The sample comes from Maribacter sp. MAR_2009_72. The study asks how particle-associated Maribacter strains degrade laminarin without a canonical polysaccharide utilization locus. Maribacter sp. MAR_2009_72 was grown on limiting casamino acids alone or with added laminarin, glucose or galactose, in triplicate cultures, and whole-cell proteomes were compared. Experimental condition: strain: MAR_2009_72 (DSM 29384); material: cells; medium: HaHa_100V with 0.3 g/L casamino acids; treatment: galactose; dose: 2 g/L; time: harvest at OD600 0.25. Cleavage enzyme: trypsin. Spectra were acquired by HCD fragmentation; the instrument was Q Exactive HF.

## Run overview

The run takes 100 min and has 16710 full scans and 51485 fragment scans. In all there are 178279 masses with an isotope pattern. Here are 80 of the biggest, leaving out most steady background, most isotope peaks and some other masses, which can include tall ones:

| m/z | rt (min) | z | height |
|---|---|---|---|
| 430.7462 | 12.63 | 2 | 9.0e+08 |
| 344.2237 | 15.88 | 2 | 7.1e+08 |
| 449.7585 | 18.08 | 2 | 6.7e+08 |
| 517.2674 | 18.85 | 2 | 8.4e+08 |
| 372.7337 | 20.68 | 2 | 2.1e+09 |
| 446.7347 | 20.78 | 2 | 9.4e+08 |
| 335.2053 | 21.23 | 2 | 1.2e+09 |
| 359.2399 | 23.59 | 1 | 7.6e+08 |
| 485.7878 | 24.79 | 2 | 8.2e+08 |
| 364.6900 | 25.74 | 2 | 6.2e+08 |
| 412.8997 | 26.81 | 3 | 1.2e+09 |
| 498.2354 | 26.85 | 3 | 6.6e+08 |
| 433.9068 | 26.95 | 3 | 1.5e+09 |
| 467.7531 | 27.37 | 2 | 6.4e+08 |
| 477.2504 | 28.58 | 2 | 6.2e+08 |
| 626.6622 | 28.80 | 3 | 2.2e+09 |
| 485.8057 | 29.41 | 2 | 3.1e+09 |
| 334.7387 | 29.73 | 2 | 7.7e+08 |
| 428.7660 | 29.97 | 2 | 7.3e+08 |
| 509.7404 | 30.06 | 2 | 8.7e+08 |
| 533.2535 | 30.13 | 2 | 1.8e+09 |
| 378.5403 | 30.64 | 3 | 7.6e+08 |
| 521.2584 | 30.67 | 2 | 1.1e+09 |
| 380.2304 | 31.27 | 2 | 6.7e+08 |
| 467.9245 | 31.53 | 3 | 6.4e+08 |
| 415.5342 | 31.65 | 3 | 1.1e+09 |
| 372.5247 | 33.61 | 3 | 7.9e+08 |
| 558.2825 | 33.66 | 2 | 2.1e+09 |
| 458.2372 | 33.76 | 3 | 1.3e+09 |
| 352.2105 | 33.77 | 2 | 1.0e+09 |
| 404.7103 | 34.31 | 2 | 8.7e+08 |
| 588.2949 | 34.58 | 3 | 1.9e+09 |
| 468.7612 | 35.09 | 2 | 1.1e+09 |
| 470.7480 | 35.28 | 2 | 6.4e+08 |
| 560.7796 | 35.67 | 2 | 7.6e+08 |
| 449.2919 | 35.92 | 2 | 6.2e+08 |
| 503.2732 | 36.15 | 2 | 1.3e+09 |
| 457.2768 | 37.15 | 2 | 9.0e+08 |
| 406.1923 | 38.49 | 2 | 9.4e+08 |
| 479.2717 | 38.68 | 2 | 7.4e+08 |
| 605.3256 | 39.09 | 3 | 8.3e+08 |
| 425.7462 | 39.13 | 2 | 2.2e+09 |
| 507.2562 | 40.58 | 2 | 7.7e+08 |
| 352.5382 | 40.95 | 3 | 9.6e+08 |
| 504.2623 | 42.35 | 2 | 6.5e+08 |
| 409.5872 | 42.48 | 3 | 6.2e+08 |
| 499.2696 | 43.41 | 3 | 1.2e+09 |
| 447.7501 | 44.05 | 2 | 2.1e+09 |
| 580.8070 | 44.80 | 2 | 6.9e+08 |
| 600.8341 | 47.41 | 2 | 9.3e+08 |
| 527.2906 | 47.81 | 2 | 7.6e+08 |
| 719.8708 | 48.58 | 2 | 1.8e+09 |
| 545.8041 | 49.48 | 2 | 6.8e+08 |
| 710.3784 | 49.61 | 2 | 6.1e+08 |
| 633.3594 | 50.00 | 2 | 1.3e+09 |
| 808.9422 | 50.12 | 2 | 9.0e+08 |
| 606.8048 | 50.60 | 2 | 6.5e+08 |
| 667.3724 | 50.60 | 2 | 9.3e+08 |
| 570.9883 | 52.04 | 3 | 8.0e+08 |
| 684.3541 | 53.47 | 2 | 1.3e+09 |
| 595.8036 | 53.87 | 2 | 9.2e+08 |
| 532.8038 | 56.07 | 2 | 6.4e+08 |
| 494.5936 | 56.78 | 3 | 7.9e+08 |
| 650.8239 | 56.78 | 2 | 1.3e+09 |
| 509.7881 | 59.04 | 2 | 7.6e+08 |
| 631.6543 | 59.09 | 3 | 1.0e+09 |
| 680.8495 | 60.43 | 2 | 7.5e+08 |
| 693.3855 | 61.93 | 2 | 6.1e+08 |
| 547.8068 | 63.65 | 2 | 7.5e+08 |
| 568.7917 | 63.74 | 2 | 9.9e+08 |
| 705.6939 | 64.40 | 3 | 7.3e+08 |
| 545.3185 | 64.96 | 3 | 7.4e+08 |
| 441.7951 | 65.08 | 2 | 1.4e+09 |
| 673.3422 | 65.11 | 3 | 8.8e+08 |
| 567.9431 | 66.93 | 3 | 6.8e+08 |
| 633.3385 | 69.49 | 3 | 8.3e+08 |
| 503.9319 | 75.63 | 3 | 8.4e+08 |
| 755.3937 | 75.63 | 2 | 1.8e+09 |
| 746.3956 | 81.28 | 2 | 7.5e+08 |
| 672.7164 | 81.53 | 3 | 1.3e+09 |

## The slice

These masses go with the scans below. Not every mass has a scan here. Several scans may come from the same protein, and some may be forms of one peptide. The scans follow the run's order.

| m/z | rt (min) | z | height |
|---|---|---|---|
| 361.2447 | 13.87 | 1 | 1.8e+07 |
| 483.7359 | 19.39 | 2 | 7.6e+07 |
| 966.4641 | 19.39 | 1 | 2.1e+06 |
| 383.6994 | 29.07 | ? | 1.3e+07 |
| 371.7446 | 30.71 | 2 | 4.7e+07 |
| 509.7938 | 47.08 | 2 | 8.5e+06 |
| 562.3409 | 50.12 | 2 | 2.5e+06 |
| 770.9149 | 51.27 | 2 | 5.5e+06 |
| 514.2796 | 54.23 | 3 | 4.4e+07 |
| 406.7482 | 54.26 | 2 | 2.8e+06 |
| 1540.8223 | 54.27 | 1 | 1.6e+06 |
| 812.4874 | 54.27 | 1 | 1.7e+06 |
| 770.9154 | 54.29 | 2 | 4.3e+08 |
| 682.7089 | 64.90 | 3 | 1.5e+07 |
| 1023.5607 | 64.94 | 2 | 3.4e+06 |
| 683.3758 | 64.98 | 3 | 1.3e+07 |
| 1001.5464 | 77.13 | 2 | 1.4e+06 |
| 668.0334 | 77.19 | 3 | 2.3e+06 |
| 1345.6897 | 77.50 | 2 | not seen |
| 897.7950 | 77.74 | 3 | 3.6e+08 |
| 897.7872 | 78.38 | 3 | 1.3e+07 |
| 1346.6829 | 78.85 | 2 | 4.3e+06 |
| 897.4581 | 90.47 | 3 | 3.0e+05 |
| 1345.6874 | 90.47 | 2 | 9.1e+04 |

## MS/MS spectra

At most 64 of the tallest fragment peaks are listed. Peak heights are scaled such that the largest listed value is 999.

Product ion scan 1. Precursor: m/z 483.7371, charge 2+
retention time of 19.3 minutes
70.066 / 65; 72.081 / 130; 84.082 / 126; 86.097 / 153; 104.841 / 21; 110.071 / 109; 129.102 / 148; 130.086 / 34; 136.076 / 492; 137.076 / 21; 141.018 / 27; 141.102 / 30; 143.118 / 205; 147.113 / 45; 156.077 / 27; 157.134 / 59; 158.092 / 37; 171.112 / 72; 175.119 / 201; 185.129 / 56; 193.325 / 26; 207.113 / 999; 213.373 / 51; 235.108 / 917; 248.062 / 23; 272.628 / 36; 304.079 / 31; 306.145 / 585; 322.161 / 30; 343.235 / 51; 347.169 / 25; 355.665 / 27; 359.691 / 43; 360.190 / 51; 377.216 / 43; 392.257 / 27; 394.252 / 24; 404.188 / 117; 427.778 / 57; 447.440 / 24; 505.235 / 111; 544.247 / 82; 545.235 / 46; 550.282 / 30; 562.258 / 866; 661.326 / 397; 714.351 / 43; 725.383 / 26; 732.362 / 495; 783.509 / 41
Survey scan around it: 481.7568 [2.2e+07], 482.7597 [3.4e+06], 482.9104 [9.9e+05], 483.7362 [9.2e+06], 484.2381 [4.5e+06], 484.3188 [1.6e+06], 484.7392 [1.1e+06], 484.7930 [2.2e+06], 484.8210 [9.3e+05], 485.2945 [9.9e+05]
Peak labels: 175.119: y1, 347.169: y3, 404.188: y4, 505.235: y5, 562.258: y6, 661.326: y7, 732.362: y8, 235.108: b2, 306.145: b3, 158.092: y1-NH3, 544.247: y6-H2O, 545.235: y6-NH3, 272.628: y6-H2O^2, 322.161: y7-H2O^2, 714.351: y8-H2O, 207.113: a2, 143.118: int(AV-CO), 171.112: int(AV), 72.081: immonium V, 136.076: immonium Y
Match: AYAVGTGGDR
Confidence: secure

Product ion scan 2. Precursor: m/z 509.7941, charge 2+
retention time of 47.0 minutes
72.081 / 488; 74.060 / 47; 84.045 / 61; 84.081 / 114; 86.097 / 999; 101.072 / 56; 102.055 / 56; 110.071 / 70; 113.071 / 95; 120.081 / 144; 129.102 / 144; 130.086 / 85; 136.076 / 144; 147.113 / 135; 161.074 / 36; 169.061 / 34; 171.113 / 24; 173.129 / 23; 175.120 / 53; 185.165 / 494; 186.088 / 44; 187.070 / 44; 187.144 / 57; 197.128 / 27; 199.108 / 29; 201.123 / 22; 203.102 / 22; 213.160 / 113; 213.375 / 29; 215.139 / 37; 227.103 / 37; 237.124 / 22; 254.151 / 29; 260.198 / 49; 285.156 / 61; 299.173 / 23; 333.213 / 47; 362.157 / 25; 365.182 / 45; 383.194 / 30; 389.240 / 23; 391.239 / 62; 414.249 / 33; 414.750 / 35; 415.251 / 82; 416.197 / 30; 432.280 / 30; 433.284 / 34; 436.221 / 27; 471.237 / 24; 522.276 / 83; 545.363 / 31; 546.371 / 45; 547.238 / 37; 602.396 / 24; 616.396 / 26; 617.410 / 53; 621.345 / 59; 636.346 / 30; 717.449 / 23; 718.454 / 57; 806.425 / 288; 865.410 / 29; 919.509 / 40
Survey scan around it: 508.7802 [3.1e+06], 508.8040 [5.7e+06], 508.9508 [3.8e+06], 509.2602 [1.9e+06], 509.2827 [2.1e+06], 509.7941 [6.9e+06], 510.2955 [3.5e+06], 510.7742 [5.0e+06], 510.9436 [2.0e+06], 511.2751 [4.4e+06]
Peak labels: 147.113: y1, 260.198: y2, 391.239: y3, 522.276: y4, 621.345: y5, 806.425: y7, 919.509: y8, 213.160: b2, 129.102: y1-H2O, 130.086: y1-NH3, 185.165: a2, 171.113: int(LG), 186.088: int(GQ), 285.156: int(GQV), 299.173: int(LGQ), 362.157: int(VMM), 416.197: int(GQVM), 72.081: immonium V, 84.045: immonium Q-NH3, 84.081: immonium K-NH3, 86.097: immonium L/I, 101.072: immonium Q
Match: VLGQVMMLK
Confidence: secure
Source protein: CusA/CzcA family heavy metal efflux RND transporter (CJ263_00060, A0A223V0A2, Maribacter cobaltidurans)
Probable co-eluting peptide: EGLTAIVSVK [z=2] - 187.070: b2, 333.213: y3, 432.280: y4, 545.363: y5, 717.449: y7

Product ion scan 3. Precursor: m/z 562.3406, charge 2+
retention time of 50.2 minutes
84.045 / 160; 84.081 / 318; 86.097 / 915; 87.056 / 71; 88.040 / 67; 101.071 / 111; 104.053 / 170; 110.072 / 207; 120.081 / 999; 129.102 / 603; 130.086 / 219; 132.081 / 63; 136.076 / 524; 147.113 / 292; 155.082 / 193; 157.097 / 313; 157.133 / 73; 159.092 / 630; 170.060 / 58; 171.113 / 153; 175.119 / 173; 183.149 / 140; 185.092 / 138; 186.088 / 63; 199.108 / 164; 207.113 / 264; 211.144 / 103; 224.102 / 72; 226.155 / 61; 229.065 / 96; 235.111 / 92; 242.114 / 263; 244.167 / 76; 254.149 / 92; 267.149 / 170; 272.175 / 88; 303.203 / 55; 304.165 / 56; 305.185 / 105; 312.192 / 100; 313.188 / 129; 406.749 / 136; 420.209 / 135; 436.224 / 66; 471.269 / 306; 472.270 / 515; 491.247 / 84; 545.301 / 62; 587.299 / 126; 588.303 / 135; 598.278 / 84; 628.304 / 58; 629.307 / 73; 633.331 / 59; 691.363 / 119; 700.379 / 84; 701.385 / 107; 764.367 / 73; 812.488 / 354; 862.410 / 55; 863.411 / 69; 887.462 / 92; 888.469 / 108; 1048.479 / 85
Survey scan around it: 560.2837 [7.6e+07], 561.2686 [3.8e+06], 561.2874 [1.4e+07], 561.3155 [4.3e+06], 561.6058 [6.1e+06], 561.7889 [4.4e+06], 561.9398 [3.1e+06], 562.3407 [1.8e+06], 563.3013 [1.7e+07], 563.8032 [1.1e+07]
Peak labels: 147.113: y1, 303.203: y3, 812.488: y8, 406.749: y8^2, 199.108: b2, 312.192: b3, 129.102: y1-H2O, 130.086: y1-NH3, 171.113: a2, 84.081: immonium K-NH3, 86.097: immonium L/I, 88.040: immonium D
Match: TPLPVDVVGVK
Confidence: uncertain
Source protein: Iron complex outermembrane recepter protein (SAMN05192545_1577, A0ABY0UEB9, Maribacter dokdonensis), if the peptide is right

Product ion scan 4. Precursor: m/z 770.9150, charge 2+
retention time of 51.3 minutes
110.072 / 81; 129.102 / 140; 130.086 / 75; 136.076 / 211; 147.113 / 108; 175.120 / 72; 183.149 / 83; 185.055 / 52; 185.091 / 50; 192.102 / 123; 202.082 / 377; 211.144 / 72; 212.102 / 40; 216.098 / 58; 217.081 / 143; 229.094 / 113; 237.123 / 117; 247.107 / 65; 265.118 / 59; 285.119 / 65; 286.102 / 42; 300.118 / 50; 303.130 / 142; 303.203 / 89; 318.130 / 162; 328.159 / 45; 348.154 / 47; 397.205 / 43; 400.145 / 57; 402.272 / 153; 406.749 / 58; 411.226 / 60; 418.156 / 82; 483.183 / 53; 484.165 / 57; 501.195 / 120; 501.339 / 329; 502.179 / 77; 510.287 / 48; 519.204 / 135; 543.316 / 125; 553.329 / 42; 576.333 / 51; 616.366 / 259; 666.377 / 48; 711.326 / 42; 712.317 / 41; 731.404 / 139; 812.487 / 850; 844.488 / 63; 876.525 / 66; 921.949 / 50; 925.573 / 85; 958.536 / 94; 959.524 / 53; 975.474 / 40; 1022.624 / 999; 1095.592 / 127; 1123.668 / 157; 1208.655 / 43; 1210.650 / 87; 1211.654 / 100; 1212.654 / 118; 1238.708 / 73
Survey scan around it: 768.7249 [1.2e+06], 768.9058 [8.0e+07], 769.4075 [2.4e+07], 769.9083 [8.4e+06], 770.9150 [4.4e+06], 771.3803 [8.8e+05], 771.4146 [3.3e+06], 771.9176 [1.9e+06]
Peak labels: 147.113: y1, 303.203: y3, 402.272: y4, 501.339: y5, 616.366: y6, 812.487: y8, 406.749: y8^2, 925.573: y9, 1022.624: y10, 1123.668: y11, 1238.708: y12, 202.082: b2, 303.130: b3, 418.156: b4, 519.204: b5, 129.102: y1-H2O, 130.086: y1-NH3, 553.329: y11-H2O^2, 185.055: b2-NH3, 285.119: b3-H2O, 286.102: b3-NH3, 400.145: b4-H2O, 501.195: b5-H2O, 502.179: b5-NH3, 711.326: b7-H2O, 712.317: b7-NH3, 183.149: int(PL-CO), 211.144: int(PL), 216.098: int(NT), 217.081: int(TD), 300.118: int(TDT-H2O), 318.130: int(TDT), 411.226: int(PVDV)
Match: SNTDTPLPVDVVGVK
Confidence: secure
Source protein: Iron complex outermembrane recepter protein (SAMN05192545_1577, A0ABY0UEB9, Maribacter dokdonensis)

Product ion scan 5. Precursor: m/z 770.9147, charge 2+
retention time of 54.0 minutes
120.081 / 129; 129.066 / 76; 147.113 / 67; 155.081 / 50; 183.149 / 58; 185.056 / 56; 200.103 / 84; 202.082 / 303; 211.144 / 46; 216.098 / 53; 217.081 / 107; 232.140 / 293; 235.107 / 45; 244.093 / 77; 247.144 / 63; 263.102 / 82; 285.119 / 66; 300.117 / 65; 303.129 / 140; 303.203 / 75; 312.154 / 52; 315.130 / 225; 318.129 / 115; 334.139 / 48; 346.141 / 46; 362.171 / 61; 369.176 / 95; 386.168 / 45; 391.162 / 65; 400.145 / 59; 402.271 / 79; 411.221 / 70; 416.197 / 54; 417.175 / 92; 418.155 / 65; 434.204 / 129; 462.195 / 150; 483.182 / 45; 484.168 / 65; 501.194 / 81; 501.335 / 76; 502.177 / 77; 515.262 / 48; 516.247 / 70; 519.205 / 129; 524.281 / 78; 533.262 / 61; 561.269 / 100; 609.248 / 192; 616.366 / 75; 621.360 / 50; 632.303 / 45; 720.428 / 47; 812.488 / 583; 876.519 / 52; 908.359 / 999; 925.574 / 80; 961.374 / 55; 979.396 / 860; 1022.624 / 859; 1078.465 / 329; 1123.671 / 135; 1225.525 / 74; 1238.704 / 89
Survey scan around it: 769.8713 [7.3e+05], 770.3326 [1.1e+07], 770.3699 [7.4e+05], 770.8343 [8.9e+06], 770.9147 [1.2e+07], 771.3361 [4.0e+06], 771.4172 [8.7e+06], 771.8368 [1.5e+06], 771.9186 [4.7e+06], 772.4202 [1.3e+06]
Same precursor as scan 4, but 3 min later. Recurring here: scan 4's y4, y5, y6, y8, y9, y10, y11 and y12.
Peak labels: 147.113: y1, 303.203: y3, 402.271: y4, 501.335: y5, 616.366: y6, 812.488: y8, 925.574: y9, 1022.624: y10, 1123.671: y11, 1238.704: y12, 202.082: b2, 303.129: b3, 418.155: b4, 519.205: b5, 185.056: b2-NH3, 285.119: b3-H2O, 400.145: b4-H2O, 501.194: b5-H2O, 502.177: b5-NH3, 300.117: int(TDT-H2O), 312.154: int(PVD), 318.129: int(TDT), 411.221: int(PVDV), 621.360: int(PLPVDV)
Match: SNTDTPLPVDVVGVK
Confidence: secure
Source protein: Iron complex outermembrane recepter protein (SAMN05192545_1577, A0ABY0UEB9, Maribacter dokdonensis)

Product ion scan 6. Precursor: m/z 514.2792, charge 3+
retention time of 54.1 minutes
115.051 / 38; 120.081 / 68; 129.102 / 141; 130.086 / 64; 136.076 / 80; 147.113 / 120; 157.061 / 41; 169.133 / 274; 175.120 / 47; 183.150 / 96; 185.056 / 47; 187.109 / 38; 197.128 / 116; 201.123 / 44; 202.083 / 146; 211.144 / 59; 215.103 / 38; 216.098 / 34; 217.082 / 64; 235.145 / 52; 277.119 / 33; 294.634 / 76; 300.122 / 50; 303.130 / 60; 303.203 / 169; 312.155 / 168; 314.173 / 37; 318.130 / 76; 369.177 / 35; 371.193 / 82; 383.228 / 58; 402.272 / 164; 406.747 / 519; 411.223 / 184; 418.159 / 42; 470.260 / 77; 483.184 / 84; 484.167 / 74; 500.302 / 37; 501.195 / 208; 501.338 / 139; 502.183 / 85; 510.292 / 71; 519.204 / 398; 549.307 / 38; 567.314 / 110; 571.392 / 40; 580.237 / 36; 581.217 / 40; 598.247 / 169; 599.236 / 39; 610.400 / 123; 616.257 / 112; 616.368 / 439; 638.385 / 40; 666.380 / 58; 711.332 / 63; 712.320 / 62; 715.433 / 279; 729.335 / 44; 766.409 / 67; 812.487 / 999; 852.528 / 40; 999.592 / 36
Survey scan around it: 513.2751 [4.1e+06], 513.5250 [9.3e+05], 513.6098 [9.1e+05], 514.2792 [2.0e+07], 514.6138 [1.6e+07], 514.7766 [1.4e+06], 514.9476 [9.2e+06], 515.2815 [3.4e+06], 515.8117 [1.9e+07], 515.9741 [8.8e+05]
Same neutral mass as scan 4, at another charge, but 3 min later. Shared peaks include scan 4's b5, y1, y3, y4, y5, y6, y8 and y8^2.
Peak labels: 147.113: y1, 303.203: y3, 402.272: y4, 501.338: y5, 616.368: y6, 715.433: y7, 812.487: y8, 406.747: y8^2, 202.083: b2, 303.130: b3, 418.159: b4, 519.204: b5, 616.257: b6, 729.335: b7, 129.102: y1-H2O, 130.086: y1-NH3, 185.056: b2-NH3, 501.195: b5-H2O, 502.183: b5-NH3, 598.247: b6-H2O, 599.236: b6-NH3, 711.332: b7-H2O, 712.320: b7-NH3, 169.133: int(PV-CO), 183.150: int(PL-CO), 187.109: int(VD-CO), 197.128: int(PV), 211.144: int(PL), 215.103: int(VD), 216.098: int(NT), 217.082: int(TD), 300.122: int(TDT-H2O), 312.155: int(PVD), 314.173: int(VDV), 318.130: int(TDT), 371.193: int(DVVG), 411.223: int(PVDV), 510.292: int(PVDVV), 567.314: int(PVDVVG)
Match: SNTDTPLPVDVVGVK
Confidence: secure
Source protein: Iron complex outermembrane recepter protein (SAMN05192545_1577, A0ABY0UEB9, Maribacter dokdonensis)

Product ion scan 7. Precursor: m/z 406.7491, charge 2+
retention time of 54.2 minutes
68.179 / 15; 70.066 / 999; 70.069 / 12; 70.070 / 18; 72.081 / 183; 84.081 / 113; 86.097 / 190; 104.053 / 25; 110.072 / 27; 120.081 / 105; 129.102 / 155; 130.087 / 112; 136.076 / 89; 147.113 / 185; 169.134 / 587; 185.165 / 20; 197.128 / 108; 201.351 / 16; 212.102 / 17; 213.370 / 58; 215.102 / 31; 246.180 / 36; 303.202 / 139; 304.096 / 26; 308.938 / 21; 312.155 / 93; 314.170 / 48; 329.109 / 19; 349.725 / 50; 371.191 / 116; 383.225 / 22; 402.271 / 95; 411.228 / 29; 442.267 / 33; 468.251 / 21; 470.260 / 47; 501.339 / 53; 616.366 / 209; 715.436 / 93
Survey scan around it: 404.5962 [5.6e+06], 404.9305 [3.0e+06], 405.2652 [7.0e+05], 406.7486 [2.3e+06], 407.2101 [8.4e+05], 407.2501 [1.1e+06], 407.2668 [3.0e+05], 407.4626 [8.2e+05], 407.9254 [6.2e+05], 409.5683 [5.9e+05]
Relative to scan 5, the neutral mass is about 728.33 Da lighter. The two peak together, so the shorter may have broken off the longer in the ion source. Shared peaks include scan 5's y1, y3, y4, y5 and y6.
Peak labels: 147.113: y1, 246.180: y2, 303.202: y3, 402.271: y4, 501.339: y5, 616.366: y6, 715.436: y7, 197.128: b2, 312.155: b3, 129.102: y1-H2O, 130.087: y1-NH3, 169.134: a2, 215.102: int(VD), 314.170: int(VDV), 371.191: int(DVVG), 70.066: immonium P, 72.081: immonium V, 84.081: immonium K-NH3
Match: PVDVVGVK
Confidence: secure
Source protein: Iron complex outermembrane recepter protein (SAMN05192545_1577, A0ABY0UEB9, Maribacter dokdonensis)

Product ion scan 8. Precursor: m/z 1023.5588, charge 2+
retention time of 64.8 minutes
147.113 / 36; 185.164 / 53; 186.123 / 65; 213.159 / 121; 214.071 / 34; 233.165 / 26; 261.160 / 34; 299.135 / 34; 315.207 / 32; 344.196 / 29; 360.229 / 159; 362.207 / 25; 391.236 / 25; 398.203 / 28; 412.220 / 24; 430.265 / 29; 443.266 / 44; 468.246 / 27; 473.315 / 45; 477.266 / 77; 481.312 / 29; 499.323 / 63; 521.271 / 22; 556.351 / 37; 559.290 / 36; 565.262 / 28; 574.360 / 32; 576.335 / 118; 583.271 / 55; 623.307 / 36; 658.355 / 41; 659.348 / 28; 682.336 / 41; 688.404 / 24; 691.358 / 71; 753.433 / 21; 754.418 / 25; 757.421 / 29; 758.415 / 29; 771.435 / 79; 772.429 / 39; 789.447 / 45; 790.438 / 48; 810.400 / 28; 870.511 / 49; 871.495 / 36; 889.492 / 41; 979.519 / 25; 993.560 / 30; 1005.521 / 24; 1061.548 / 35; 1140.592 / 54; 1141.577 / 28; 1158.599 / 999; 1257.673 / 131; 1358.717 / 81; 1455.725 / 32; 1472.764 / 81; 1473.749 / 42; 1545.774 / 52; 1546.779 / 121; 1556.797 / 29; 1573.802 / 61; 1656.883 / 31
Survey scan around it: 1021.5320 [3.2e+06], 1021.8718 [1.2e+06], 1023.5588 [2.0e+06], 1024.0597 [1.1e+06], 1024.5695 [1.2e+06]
Peak labels: 147.113: y1, 477.266: y4, 576.335: y5, 691.358: y6, 790.438: y7, 889.492: y8, 1061.548: y10, 1158.599: y11, 1257.673: y12, 1358.717: y13, 1472.764: y14, 1573.802: y15, 213.159: b2, 360.229: b3, 473.315: b4, 574.360: b5, 688.404: b6, 789.447: b7, 1141.577: y11-NH3, 1455.725: y14-NH3, 1556.797: y15-NH3, 556.351: b5-H2O, 771.435: b7-H2O, 772.429: b7-NH3, 870.511: b8-H2O, 871.495: b8-NH3, 1140.592: b11-NH3, 185.164: a2, 233.165: int(IF-CO), 261.160: int(IF), 344.196: int(FLT-H2O), 362.207: int(FLT), 412.220: int(NTVP), 468.246: int(PGDVV), 583.271: int(PGDVVD)
Match: VIFLTNTVPGDVVDVQTTK
Confidence: secure

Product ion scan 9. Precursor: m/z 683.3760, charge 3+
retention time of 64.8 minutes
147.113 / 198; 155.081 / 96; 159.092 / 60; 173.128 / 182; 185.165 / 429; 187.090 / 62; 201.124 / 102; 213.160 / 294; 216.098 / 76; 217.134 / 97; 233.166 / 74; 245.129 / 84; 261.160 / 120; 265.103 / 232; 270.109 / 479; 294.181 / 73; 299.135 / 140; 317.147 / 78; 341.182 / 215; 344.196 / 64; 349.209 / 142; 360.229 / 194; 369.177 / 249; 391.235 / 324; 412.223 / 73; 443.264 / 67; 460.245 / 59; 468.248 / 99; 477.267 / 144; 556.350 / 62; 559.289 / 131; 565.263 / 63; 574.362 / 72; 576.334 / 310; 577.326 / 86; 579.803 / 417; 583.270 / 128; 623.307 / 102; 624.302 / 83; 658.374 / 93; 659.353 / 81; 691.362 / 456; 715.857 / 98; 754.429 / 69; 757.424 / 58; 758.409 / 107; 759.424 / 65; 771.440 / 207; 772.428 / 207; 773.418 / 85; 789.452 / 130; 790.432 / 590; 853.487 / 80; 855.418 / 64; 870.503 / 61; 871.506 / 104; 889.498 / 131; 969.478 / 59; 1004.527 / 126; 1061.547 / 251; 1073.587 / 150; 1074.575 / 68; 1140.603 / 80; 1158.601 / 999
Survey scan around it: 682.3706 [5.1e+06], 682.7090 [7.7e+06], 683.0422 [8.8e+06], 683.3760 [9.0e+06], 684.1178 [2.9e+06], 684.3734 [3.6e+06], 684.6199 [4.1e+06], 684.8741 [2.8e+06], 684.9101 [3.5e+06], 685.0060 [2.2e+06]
Peak labels: 147.113: y1, 349.209: y3, 477.267: y4, 576.334: y5, 691.362: y6, 790.432: y7, 889.498: y8, 1004.527: y9, 1061.547: y10, 1158.601: y11, 579.803: y11^2, 213.160: b2, 360.229: b3, 574.362: b5, 789.452: b7, 460.245: y4-NH3, 556.350: b5-H2O, 771.440: b7-H2O, 772.428: b7-NH3, 870.503: b8-H2O, 1140.603: b11-NH3, 185.165: a2, 155.081: int(PG), 173.128: int(TV-CO), 201.124: int(TV), 216.098: int(TN), 233.166: int(IF-CO), 261.160: int(IF), 270.109: int(PGD), 299.135: int(TNT-H2O), 317.147: int(TNT), 369.177: int(VPGD), 412.223: int(NTVP), 468.248: int(PGDVV), 583.270: int(PGDVVD), 871.506: b8-H2O M+1
Match: VIFLTNTVPGDVVDVQTTK via the M+2 peak
Confidence: secure

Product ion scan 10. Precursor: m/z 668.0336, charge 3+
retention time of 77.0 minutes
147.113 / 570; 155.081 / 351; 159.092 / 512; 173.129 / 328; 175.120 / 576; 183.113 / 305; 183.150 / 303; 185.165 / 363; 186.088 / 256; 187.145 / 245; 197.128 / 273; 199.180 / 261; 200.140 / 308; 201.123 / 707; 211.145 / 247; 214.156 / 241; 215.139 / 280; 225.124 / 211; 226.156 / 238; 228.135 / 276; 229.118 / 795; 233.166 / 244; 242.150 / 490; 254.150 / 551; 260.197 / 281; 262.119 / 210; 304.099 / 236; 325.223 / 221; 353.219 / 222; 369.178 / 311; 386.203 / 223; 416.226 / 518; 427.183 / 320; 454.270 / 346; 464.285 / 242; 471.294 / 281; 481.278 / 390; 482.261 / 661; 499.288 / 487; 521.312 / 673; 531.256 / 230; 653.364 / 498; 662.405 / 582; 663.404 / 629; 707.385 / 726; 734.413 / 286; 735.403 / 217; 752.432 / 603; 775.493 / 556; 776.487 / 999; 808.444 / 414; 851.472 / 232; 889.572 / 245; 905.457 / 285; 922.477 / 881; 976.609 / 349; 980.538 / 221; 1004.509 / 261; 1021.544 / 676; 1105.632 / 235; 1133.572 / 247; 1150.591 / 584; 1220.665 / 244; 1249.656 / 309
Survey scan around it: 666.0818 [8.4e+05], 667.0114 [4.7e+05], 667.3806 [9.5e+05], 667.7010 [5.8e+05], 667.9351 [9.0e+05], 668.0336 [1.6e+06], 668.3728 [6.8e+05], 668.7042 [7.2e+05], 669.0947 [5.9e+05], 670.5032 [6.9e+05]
Peak labels: 147.113: y1, 260.197: y2, 464.285: y4, 521.312: y5, 707.385: y6, 808.444: y7, 922.477: y8, 1021.544: y9, 1150.591: y10, 1249.656: y11, 242.150: b2, 386.203: b4, 499.288: b5, 653.364: b7, 752.432: b8, 980.538: b10, 905.457: y8-NH3, 1004.509: y9-NH3, 1133.572: y10-NH3, 225.124: b2-NH3, 369.178: b4-NH3, 481.278: b5-H2O, 482.261: b5-NH3, 734.413: b8-H2O, 735.403: b8-NH3, 214.156: a2, 471.294: a5, 155.081: int(PG), 173.129: int(LS-CO), 183.113: int(LS-H2O), 183.150: int(IP-CO), 201.123: int(LS), 211.145: int(IP), 229.118: int(VE), 254.150: int(PGV), 262.119: int(GGF), 353.219: int(PGVV), 159.092: immonium W
Match: QLSGIPGVVEVNTWGGFLK via the M+1 peak
Confidence: secure
Source protein: CusA/CzcA family heavy metal efflux RND transporter (CJ263_00060, A0A223V0A2, Maribacter cobaltidurans)

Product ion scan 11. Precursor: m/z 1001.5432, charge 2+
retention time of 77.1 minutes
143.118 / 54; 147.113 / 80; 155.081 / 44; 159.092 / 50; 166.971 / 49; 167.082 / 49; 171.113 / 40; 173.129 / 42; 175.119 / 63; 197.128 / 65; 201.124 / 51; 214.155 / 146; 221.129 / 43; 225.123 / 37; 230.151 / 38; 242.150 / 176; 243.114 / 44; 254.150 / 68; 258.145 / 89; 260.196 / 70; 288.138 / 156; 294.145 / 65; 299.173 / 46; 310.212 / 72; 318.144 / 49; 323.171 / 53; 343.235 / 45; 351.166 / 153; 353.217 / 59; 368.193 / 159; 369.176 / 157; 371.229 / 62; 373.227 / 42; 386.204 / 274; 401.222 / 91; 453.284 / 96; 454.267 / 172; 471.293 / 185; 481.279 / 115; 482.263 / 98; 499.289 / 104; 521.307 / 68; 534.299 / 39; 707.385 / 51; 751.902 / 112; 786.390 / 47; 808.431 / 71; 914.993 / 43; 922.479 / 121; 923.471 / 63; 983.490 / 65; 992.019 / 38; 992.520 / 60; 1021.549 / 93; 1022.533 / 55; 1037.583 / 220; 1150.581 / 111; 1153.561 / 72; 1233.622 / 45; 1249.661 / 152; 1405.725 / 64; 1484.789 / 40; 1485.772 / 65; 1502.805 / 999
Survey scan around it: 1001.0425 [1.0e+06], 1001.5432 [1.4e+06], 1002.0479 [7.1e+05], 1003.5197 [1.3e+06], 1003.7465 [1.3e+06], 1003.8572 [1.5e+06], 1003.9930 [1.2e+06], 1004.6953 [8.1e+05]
Peak labels: 147.113: y1, 260.196: y2, 521.307: y5, 707.385: y6, 808.431: y7, 922.479: y8, 1021.549: y9, 1150.581: y10, 1249.661: y11, 1502.805: y14, 751.902: y14^2, 242.150: b2, 386.204: b4, 499.289: b5, 1484.789: y14-H2O, 1485.772: y14-NH3, 225.123: b2-NH3, 368.193: b4-H2O, 369.176: b4-NH3, 481.279: b5-H2O, 482.263: b5-NH3, 214.155: a2, 471.293: a5, 992.520: precursor-NH3^2, 143.118: int(GI-CO), 155.081: int(PG), 171.113: int(GI), 173.129: int(LS-CO), 201.124: int(LS), 254.150: int(PGV), 258.145: int(LSG), 353.217: int(PGVV), 371.229: int(LSGI), 159.092: immonium W
Match: QLSGIPGVVEVNTWGGFLK via the M+1 peak
Confidence: secure
Source protein: CusA/CzcA family heavy metal efflux RND transporter (CJ263_00060, A0A223V0A2, Maribacter cobaltidurans)

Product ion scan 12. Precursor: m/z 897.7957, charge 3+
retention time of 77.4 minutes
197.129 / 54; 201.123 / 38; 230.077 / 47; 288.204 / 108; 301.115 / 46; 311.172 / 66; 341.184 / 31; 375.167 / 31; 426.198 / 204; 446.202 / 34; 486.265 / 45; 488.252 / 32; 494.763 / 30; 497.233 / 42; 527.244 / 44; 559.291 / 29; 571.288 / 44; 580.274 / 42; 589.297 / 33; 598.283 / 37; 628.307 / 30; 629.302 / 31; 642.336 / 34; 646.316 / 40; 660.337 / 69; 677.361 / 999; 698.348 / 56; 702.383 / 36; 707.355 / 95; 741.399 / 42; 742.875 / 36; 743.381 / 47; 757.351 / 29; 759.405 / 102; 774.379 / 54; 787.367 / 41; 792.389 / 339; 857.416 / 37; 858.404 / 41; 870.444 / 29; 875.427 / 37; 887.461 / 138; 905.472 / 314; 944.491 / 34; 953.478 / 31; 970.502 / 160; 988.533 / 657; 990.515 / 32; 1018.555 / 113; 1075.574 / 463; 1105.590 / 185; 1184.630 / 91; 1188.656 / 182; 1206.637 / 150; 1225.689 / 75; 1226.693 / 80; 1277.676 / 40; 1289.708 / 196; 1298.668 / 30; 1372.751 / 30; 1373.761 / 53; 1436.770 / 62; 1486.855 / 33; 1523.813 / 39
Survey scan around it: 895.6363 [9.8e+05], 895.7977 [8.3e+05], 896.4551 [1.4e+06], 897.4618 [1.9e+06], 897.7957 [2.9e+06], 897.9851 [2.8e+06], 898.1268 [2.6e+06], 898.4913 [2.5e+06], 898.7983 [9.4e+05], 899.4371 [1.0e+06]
Peak labels: 288.204: y2, 677.361: y5, 792.389: y6, 905.472: y7, 1018.555: y8, 1105.590: y9, 1206.637: y10, 1277.676: y11, 559.291: b5, 660.337: b6, 759.405: b7, 887.461: b8, 1184.630: b11, 1298.668: b12, 774.379: y6-H2O, 741.399: b7-H2O, 870.444: b8-NH3, 970.502: b9-H2O, 197.129: int(PV), 201.123: int(TV), 230.077: int(ND), 301.115: int(NDA), 311.172: int(PVN), 426.198: int(PVND), 446.202: int(PSFN), 497.233: int(PVNDA), 598.283: int(PVNDAT), 646.316: int(PSFNTV)
Match: IPSFNTVQTPVNDATSLLDPYEIR via the M+1 peak
Confidence: secure
Source protein: Iron complex outermembrane recepter protein (SAMN05192545_1577, A0ABY0UEB9, Maribacter dokdonensis)

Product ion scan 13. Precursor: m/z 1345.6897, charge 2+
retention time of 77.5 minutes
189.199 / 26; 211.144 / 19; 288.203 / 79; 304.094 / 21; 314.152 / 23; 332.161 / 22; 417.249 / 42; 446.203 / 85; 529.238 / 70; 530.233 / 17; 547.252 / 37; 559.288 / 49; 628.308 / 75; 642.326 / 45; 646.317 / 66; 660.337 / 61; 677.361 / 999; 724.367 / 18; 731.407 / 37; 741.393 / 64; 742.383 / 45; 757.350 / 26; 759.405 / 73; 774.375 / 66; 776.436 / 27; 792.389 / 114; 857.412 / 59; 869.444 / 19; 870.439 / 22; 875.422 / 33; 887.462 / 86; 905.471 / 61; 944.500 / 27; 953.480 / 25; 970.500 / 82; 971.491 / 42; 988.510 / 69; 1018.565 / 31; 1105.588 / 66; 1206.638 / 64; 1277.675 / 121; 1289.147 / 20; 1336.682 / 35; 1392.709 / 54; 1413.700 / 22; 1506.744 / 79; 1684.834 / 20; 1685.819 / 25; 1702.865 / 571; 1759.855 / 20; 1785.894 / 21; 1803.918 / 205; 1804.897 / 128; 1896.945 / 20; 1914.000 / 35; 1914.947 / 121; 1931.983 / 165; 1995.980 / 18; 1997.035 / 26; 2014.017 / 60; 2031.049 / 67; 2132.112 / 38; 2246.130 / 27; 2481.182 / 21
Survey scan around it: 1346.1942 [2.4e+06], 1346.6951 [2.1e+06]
Peak labels: 288.203: y2, 417.249: y3, 677.361: y5, 792.389: y6, 905.471: y7, 1018.565: y8, 1105.588: y9, 1206.638: y10, 1277.675: y11, 1392.709: y12, 1506.744: y13, 1702.865: y15, 1803.918: y16, 1931.983: y17, 2031.049: y18, 2246.130: y20, 1289.147: y23^2, 211.144: b2, 559.288: b5, 660.337: b6, 759.405: b7, 887.462: b8, 988.510: b9, 1413.700: b13, 1785.894: b17, 2014.017: b19, 774.375: y6-H2O, 1914.947: y17-NH3, 642.326: b6-H2O, 741.393: b7-H2O, 742.383: b7-NH3, 869.444: b8-H2O, 870.439: b8-NH3, 970.500: b9-H2O, 971.491: b9-NH3, 731.407: a7, 1336.682: precursor-H2O^2, 314.152: int(PSF-H2O), 332.161: int(PSF), 446.203: int(PSFN), 547.252: int(PSFNT), 646.317: int(PSFNTV)
Match: IPSFNTVQTPVNDATSLLDPYEIR
Confidence: secure
Source protein: Iron complex outermembrane recepter protein (SAMN05192545_1577, A0ABY0UEB9, Maribacter dokdonensis)

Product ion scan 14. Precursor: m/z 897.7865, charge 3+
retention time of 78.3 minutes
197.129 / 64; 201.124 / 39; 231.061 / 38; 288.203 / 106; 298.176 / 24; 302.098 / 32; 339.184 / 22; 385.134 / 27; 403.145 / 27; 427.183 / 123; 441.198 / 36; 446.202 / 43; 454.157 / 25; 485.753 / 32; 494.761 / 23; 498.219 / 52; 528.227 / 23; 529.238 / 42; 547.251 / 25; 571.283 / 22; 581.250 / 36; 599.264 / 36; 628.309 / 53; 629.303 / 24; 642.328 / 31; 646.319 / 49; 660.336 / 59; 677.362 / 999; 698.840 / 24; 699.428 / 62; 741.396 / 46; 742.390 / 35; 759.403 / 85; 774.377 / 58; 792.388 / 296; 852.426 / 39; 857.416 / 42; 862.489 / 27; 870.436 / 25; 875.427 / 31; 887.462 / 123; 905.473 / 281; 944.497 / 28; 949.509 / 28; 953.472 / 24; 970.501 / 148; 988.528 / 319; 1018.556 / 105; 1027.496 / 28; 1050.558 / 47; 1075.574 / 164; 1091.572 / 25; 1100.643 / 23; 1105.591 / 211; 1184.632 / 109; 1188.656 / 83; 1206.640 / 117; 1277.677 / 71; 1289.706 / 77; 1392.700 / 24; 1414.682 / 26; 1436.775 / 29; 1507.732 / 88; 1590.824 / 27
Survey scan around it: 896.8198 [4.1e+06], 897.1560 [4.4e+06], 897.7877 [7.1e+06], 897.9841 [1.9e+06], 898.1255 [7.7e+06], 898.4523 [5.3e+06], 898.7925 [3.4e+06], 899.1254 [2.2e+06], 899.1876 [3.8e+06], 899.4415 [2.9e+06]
Relative to scan 13, this peptide measures about 0.97 Da heavier. Recurring here: scan 13's y5, y6, y7, y8, y9, y10, y11 and y12. Shifted by that mass: scan 13's b13 to 1414.682, y13 to 1507.732.
Peak labels: 288.203: y2, 677.362: y5, 339.184: y5^2, 792.388: y6, 905.473: y7, 1018.556: y8, 1105.591: y9, 1206.640: y10, 1277.677: y11, 1392.700: y12, 1507.732: y13, 852.426: y15^2, 298.176: b3, 660.336: b6, 759.403: b7, 887.462: b8, 1184.632: b11, 1414.682: b13, 774.377: y6-H2O, 642.328: b6-H2O, 741.396: b7-H2O, 870.436: b8-NH3, 970.501: b9-H2O, 197.129: int(PV), 201.124: int(TV), 231.061: int(N[+0.9840]D), 302.098: int(N[+0.9840]DA), 403.145: int(N[+0.9840]DAT), 427.183: int(PVN[+0.9840]D), 446.202: int(PSFN), 498.219: int(PVN[+0.9840]DA), 547.251: int(PSFNT), 599.264: int(PVN[+0.9840]DAT), 646.319: int(PSFNTV)
Match: IPSFNTVQTPVN[+0.9840]DATSLLDPYEIR
Confidence: secure
Source protein: Iron complex outermembrane recepter protein (SAMN05192545_1577, A0ABY0UEB9, Maribacter dokdonensis)

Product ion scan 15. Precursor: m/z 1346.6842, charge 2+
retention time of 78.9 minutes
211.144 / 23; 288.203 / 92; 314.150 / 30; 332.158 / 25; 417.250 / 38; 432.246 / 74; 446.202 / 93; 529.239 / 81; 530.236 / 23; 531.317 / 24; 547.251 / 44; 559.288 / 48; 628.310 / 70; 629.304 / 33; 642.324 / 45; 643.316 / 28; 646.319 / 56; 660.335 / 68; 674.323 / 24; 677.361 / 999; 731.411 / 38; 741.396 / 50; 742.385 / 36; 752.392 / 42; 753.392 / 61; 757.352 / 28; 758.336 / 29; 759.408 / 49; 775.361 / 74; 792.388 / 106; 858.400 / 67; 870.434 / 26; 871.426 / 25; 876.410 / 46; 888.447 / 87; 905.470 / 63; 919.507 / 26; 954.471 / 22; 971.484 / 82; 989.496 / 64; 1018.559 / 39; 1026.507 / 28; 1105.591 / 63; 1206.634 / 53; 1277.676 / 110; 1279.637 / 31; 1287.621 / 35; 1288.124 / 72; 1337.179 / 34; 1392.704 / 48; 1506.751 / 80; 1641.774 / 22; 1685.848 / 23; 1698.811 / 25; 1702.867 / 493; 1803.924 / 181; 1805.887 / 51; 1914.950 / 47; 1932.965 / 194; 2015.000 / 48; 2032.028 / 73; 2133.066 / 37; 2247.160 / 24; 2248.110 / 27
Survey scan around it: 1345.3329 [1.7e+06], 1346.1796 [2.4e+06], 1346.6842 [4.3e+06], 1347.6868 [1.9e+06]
Peak labels: 288.203: y2, 417.250: y3, 677.361: y5, 792.388: y6, 905.470: y7, 1018.559: y8, 1105.591: y9, 1206.634: y10, 1277.676: y11, 1392.704: y12, 1506.751: y13, 1702.867: y15, 1803.924: y16, 1932.965: y17, 2032.028: y18, 2133.066: y19, 211.144: b2, 559.288: b5, 660.335: b6, 759.408: b7, 888.447: b8, 989.496: b9, 2015.000: b19, 775.361: y6-NH3, 1685.848: y15-NH3, 1914.950: y17-H2O, 642.324: b6-H2O, 741.396: b7-H2O, 742.385: b7-NH3, 870.434: b8-H2O, 871.426: b8-NH3, 971.484: b9-H2O, 731.411: a7, 1337.179: precursor-H2O^2, 314.150: int(PSF-H2O), 332.158: int(PSF), 446.202: int(PSFN), 547.251: int(PSFNT), 646.319: int(PSFNTV)
Match: IPSFNTVQ[+0.9840]TPVNDATSLLDPYEIR via the M+1 peak
Confidence: probable
Source protein: Iron complex outermembrane recepter protein (SAMN05192545_1577, A0ABY0UEB9, Maribacter dokdonensis)

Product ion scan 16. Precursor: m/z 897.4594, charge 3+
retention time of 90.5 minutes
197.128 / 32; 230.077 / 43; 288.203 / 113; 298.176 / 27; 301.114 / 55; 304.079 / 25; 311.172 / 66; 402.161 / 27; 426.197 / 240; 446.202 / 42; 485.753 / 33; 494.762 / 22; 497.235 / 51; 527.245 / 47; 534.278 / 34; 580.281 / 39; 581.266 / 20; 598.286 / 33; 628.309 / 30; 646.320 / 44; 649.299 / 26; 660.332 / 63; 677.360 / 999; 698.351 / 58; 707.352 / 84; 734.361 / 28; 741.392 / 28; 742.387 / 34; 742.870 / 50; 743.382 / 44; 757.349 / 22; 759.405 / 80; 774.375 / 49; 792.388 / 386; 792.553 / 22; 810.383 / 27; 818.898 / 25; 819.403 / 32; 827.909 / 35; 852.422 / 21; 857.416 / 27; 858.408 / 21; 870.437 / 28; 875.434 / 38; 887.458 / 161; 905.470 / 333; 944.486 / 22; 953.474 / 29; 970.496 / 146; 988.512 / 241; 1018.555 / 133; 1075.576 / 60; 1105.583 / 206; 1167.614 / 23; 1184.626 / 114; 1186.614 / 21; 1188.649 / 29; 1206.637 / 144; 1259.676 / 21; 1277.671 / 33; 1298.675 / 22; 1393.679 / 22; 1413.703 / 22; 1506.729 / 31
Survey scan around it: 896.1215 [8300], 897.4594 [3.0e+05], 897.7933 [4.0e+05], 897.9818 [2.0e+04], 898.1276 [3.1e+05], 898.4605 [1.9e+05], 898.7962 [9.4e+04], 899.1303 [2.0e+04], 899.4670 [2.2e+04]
The same neutral mass as scan 13, in a different charge state, but 13 min later. Recurring here: that scan's y5, y6, y7, y8, y9, y10, y11 and y13.
Peak labels: 288.203: y2, 677.360: y5, 792.388: y6, 905.470: y7, 1018.555: y8, 1105.583: y9, 1206.637: y10, 1277.671: y11, 1506.729: y13, 298.176: b3, 660.332: b6, 759.405: b7, 887.458: b8, 988.512: b9, 1184.626: b11, 1298.675: b12, 1413.703: b13, 774.375: y6-H2O, 741.392: b7-H2O, 870.437: b8-NH3, 970.496: b9-H2O, 1167.614: b11-NH3, 197.128: int(PV), 230.077: int(ND), 301.114: int(NDA), 311.172: int(PVN), 402.161: int(NDAT), 426.197: int(PVND), 446.202: int(PSFN), 497.235: int(PVNDA), 598.286: int(PVNDAT), 646.320: int(PSFNTV)
Match: IPSFNTVQTPVNDATSLLDPYEIR
Confidence: secure
Source protein: Iron complex outermembrane recepter protein (SAMN05192545_1577, A0ABY0UEB9, Maribacter dokdonensis)

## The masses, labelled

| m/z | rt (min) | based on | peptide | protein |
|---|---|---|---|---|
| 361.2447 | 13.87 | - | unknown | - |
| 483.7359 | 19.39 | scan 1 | AYAVGTGGDR | - |
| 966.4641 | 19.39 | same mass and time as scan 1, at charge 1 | AYAVGTGGDR | - |
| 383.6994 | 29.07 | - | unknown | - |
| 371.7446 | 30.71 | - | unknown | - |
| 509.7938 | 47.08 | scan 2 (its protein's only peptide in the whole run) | VLGQVMMLK | CusA/CzcA family heavy metal efflux RND transporter (A0A223V0A2) (rests on one peptide) |
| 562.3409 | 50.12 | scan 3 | TPLPVDVVGVK (only a guess) | Iron complex outermembrane recepter protein (A0ABY0UEB9), if the peptide is right |
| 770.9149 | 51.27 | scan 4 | SNTDTPLPVDVVGVK | Iron complex outermembrane recepter protein (A0ABY0UEB9) |
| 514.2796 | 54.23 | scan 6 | SNTDTPLPVDVVGVK | Iron complex outermembrane recepter protein (A0ABY0UEB9) |
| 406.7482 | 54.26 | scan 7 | PVDVVGVK | Iron complex outermembrane recepter protein (A0ABY0UEB9) |
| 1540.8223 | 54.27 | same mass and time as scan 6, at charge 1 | SNTDTPLPVDVVGVK | Iron complex outermembrane recepter protein (A0ABY0UEB9) |
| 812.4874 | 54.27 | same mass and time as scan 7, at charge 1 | PVDVVGVK | Iron complex outermembrane recepter protein (A0ABY0UEB9) |
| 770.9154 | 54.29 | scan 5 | SNTDTPLPVDVVGVK | Iron complex outermembrane recepter protein (A0ABY0UEB9) |
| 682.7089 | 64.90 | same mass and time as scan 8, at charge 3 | VIFLTNTVPGDVVDVQTTK | - |
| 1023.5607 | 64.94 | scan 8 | VIFLTNTVPGDVVDVQTTK | - |
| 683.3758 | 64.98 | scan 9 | VIFLTNTVPGDVVDVQTTK via the M+2 peak | - |
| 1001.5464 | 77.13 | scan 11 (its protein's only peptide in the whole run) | QLSGIPGVVEVNTWGGFLK via the M+1 peak | CusA/CzcA family heavy metal efflux RND transporter (A0A223V0A2) (rests on one peptide) |
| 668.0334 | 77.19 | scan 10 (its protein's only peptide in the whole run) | QLSGIPGVVEVNTWGGFLK via the M+1 peak | CusA/CzcA family heavy metal efflux RND transporter (A0A223V0A2) (rests on one peptide) |
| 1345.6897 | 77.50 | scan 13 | IPSFNTVQTPVNDATSLLDPYEIR | Iron complex outermembrane recepter protein (A0ABY0UEB9) |
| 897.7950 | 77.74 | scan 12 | IPSFNTVQTPVNDATSLLDPYEIR via the M+1 peak | Iron complex outermembrane recepter protein (A0ABY0UEB9) |
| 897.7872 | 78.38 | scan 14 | IPSFNTVQTPVN[+0.9840]DATSLLDPYEIR | Iron complex outermembrane recepter protein (A0ABY0UEB9) |
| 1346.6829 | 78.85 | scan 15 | IPSFNTVQ[+0.9840]TPVNDATSLLDPYEIR via the M+1 peak | Iron complex outermembrane recepter protein (A0ABY0UEB9) |
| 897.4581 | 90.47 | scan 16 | IPSFNTVQTPVNDATSLLDPYEIR | Iron complex outermembrane recepter protein (A0ABY0UEB9) |
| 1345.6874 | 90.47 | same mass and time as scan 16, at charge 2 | IPSFNTVQTPVNDATSLLDPYEIR | Iron complex outermembrane recepter protein (A0ABY0UEB9) |

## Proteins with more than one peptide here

- Scans 2, 10 and 11: 2 peptides of CusA/CzcA family heavy metal efflux RND transporter (CJ263_00060, A0A223V0A2, Maribacter cobaltidurans). These scans cover residues 171-189 and 288-296 of its 1445 residues.
- Scans 4, 5, 6, 7, 12, 13, 14, 15 and 16: 3 peptides of Iron complex outermembrane recepter protein (SAMN05192545_1577, A0ABY0UEB9, Maribacter dokdonensis). These scans cover residues 217-231 and 249-272 of its 1039 residues. Scan 3 may belong here too.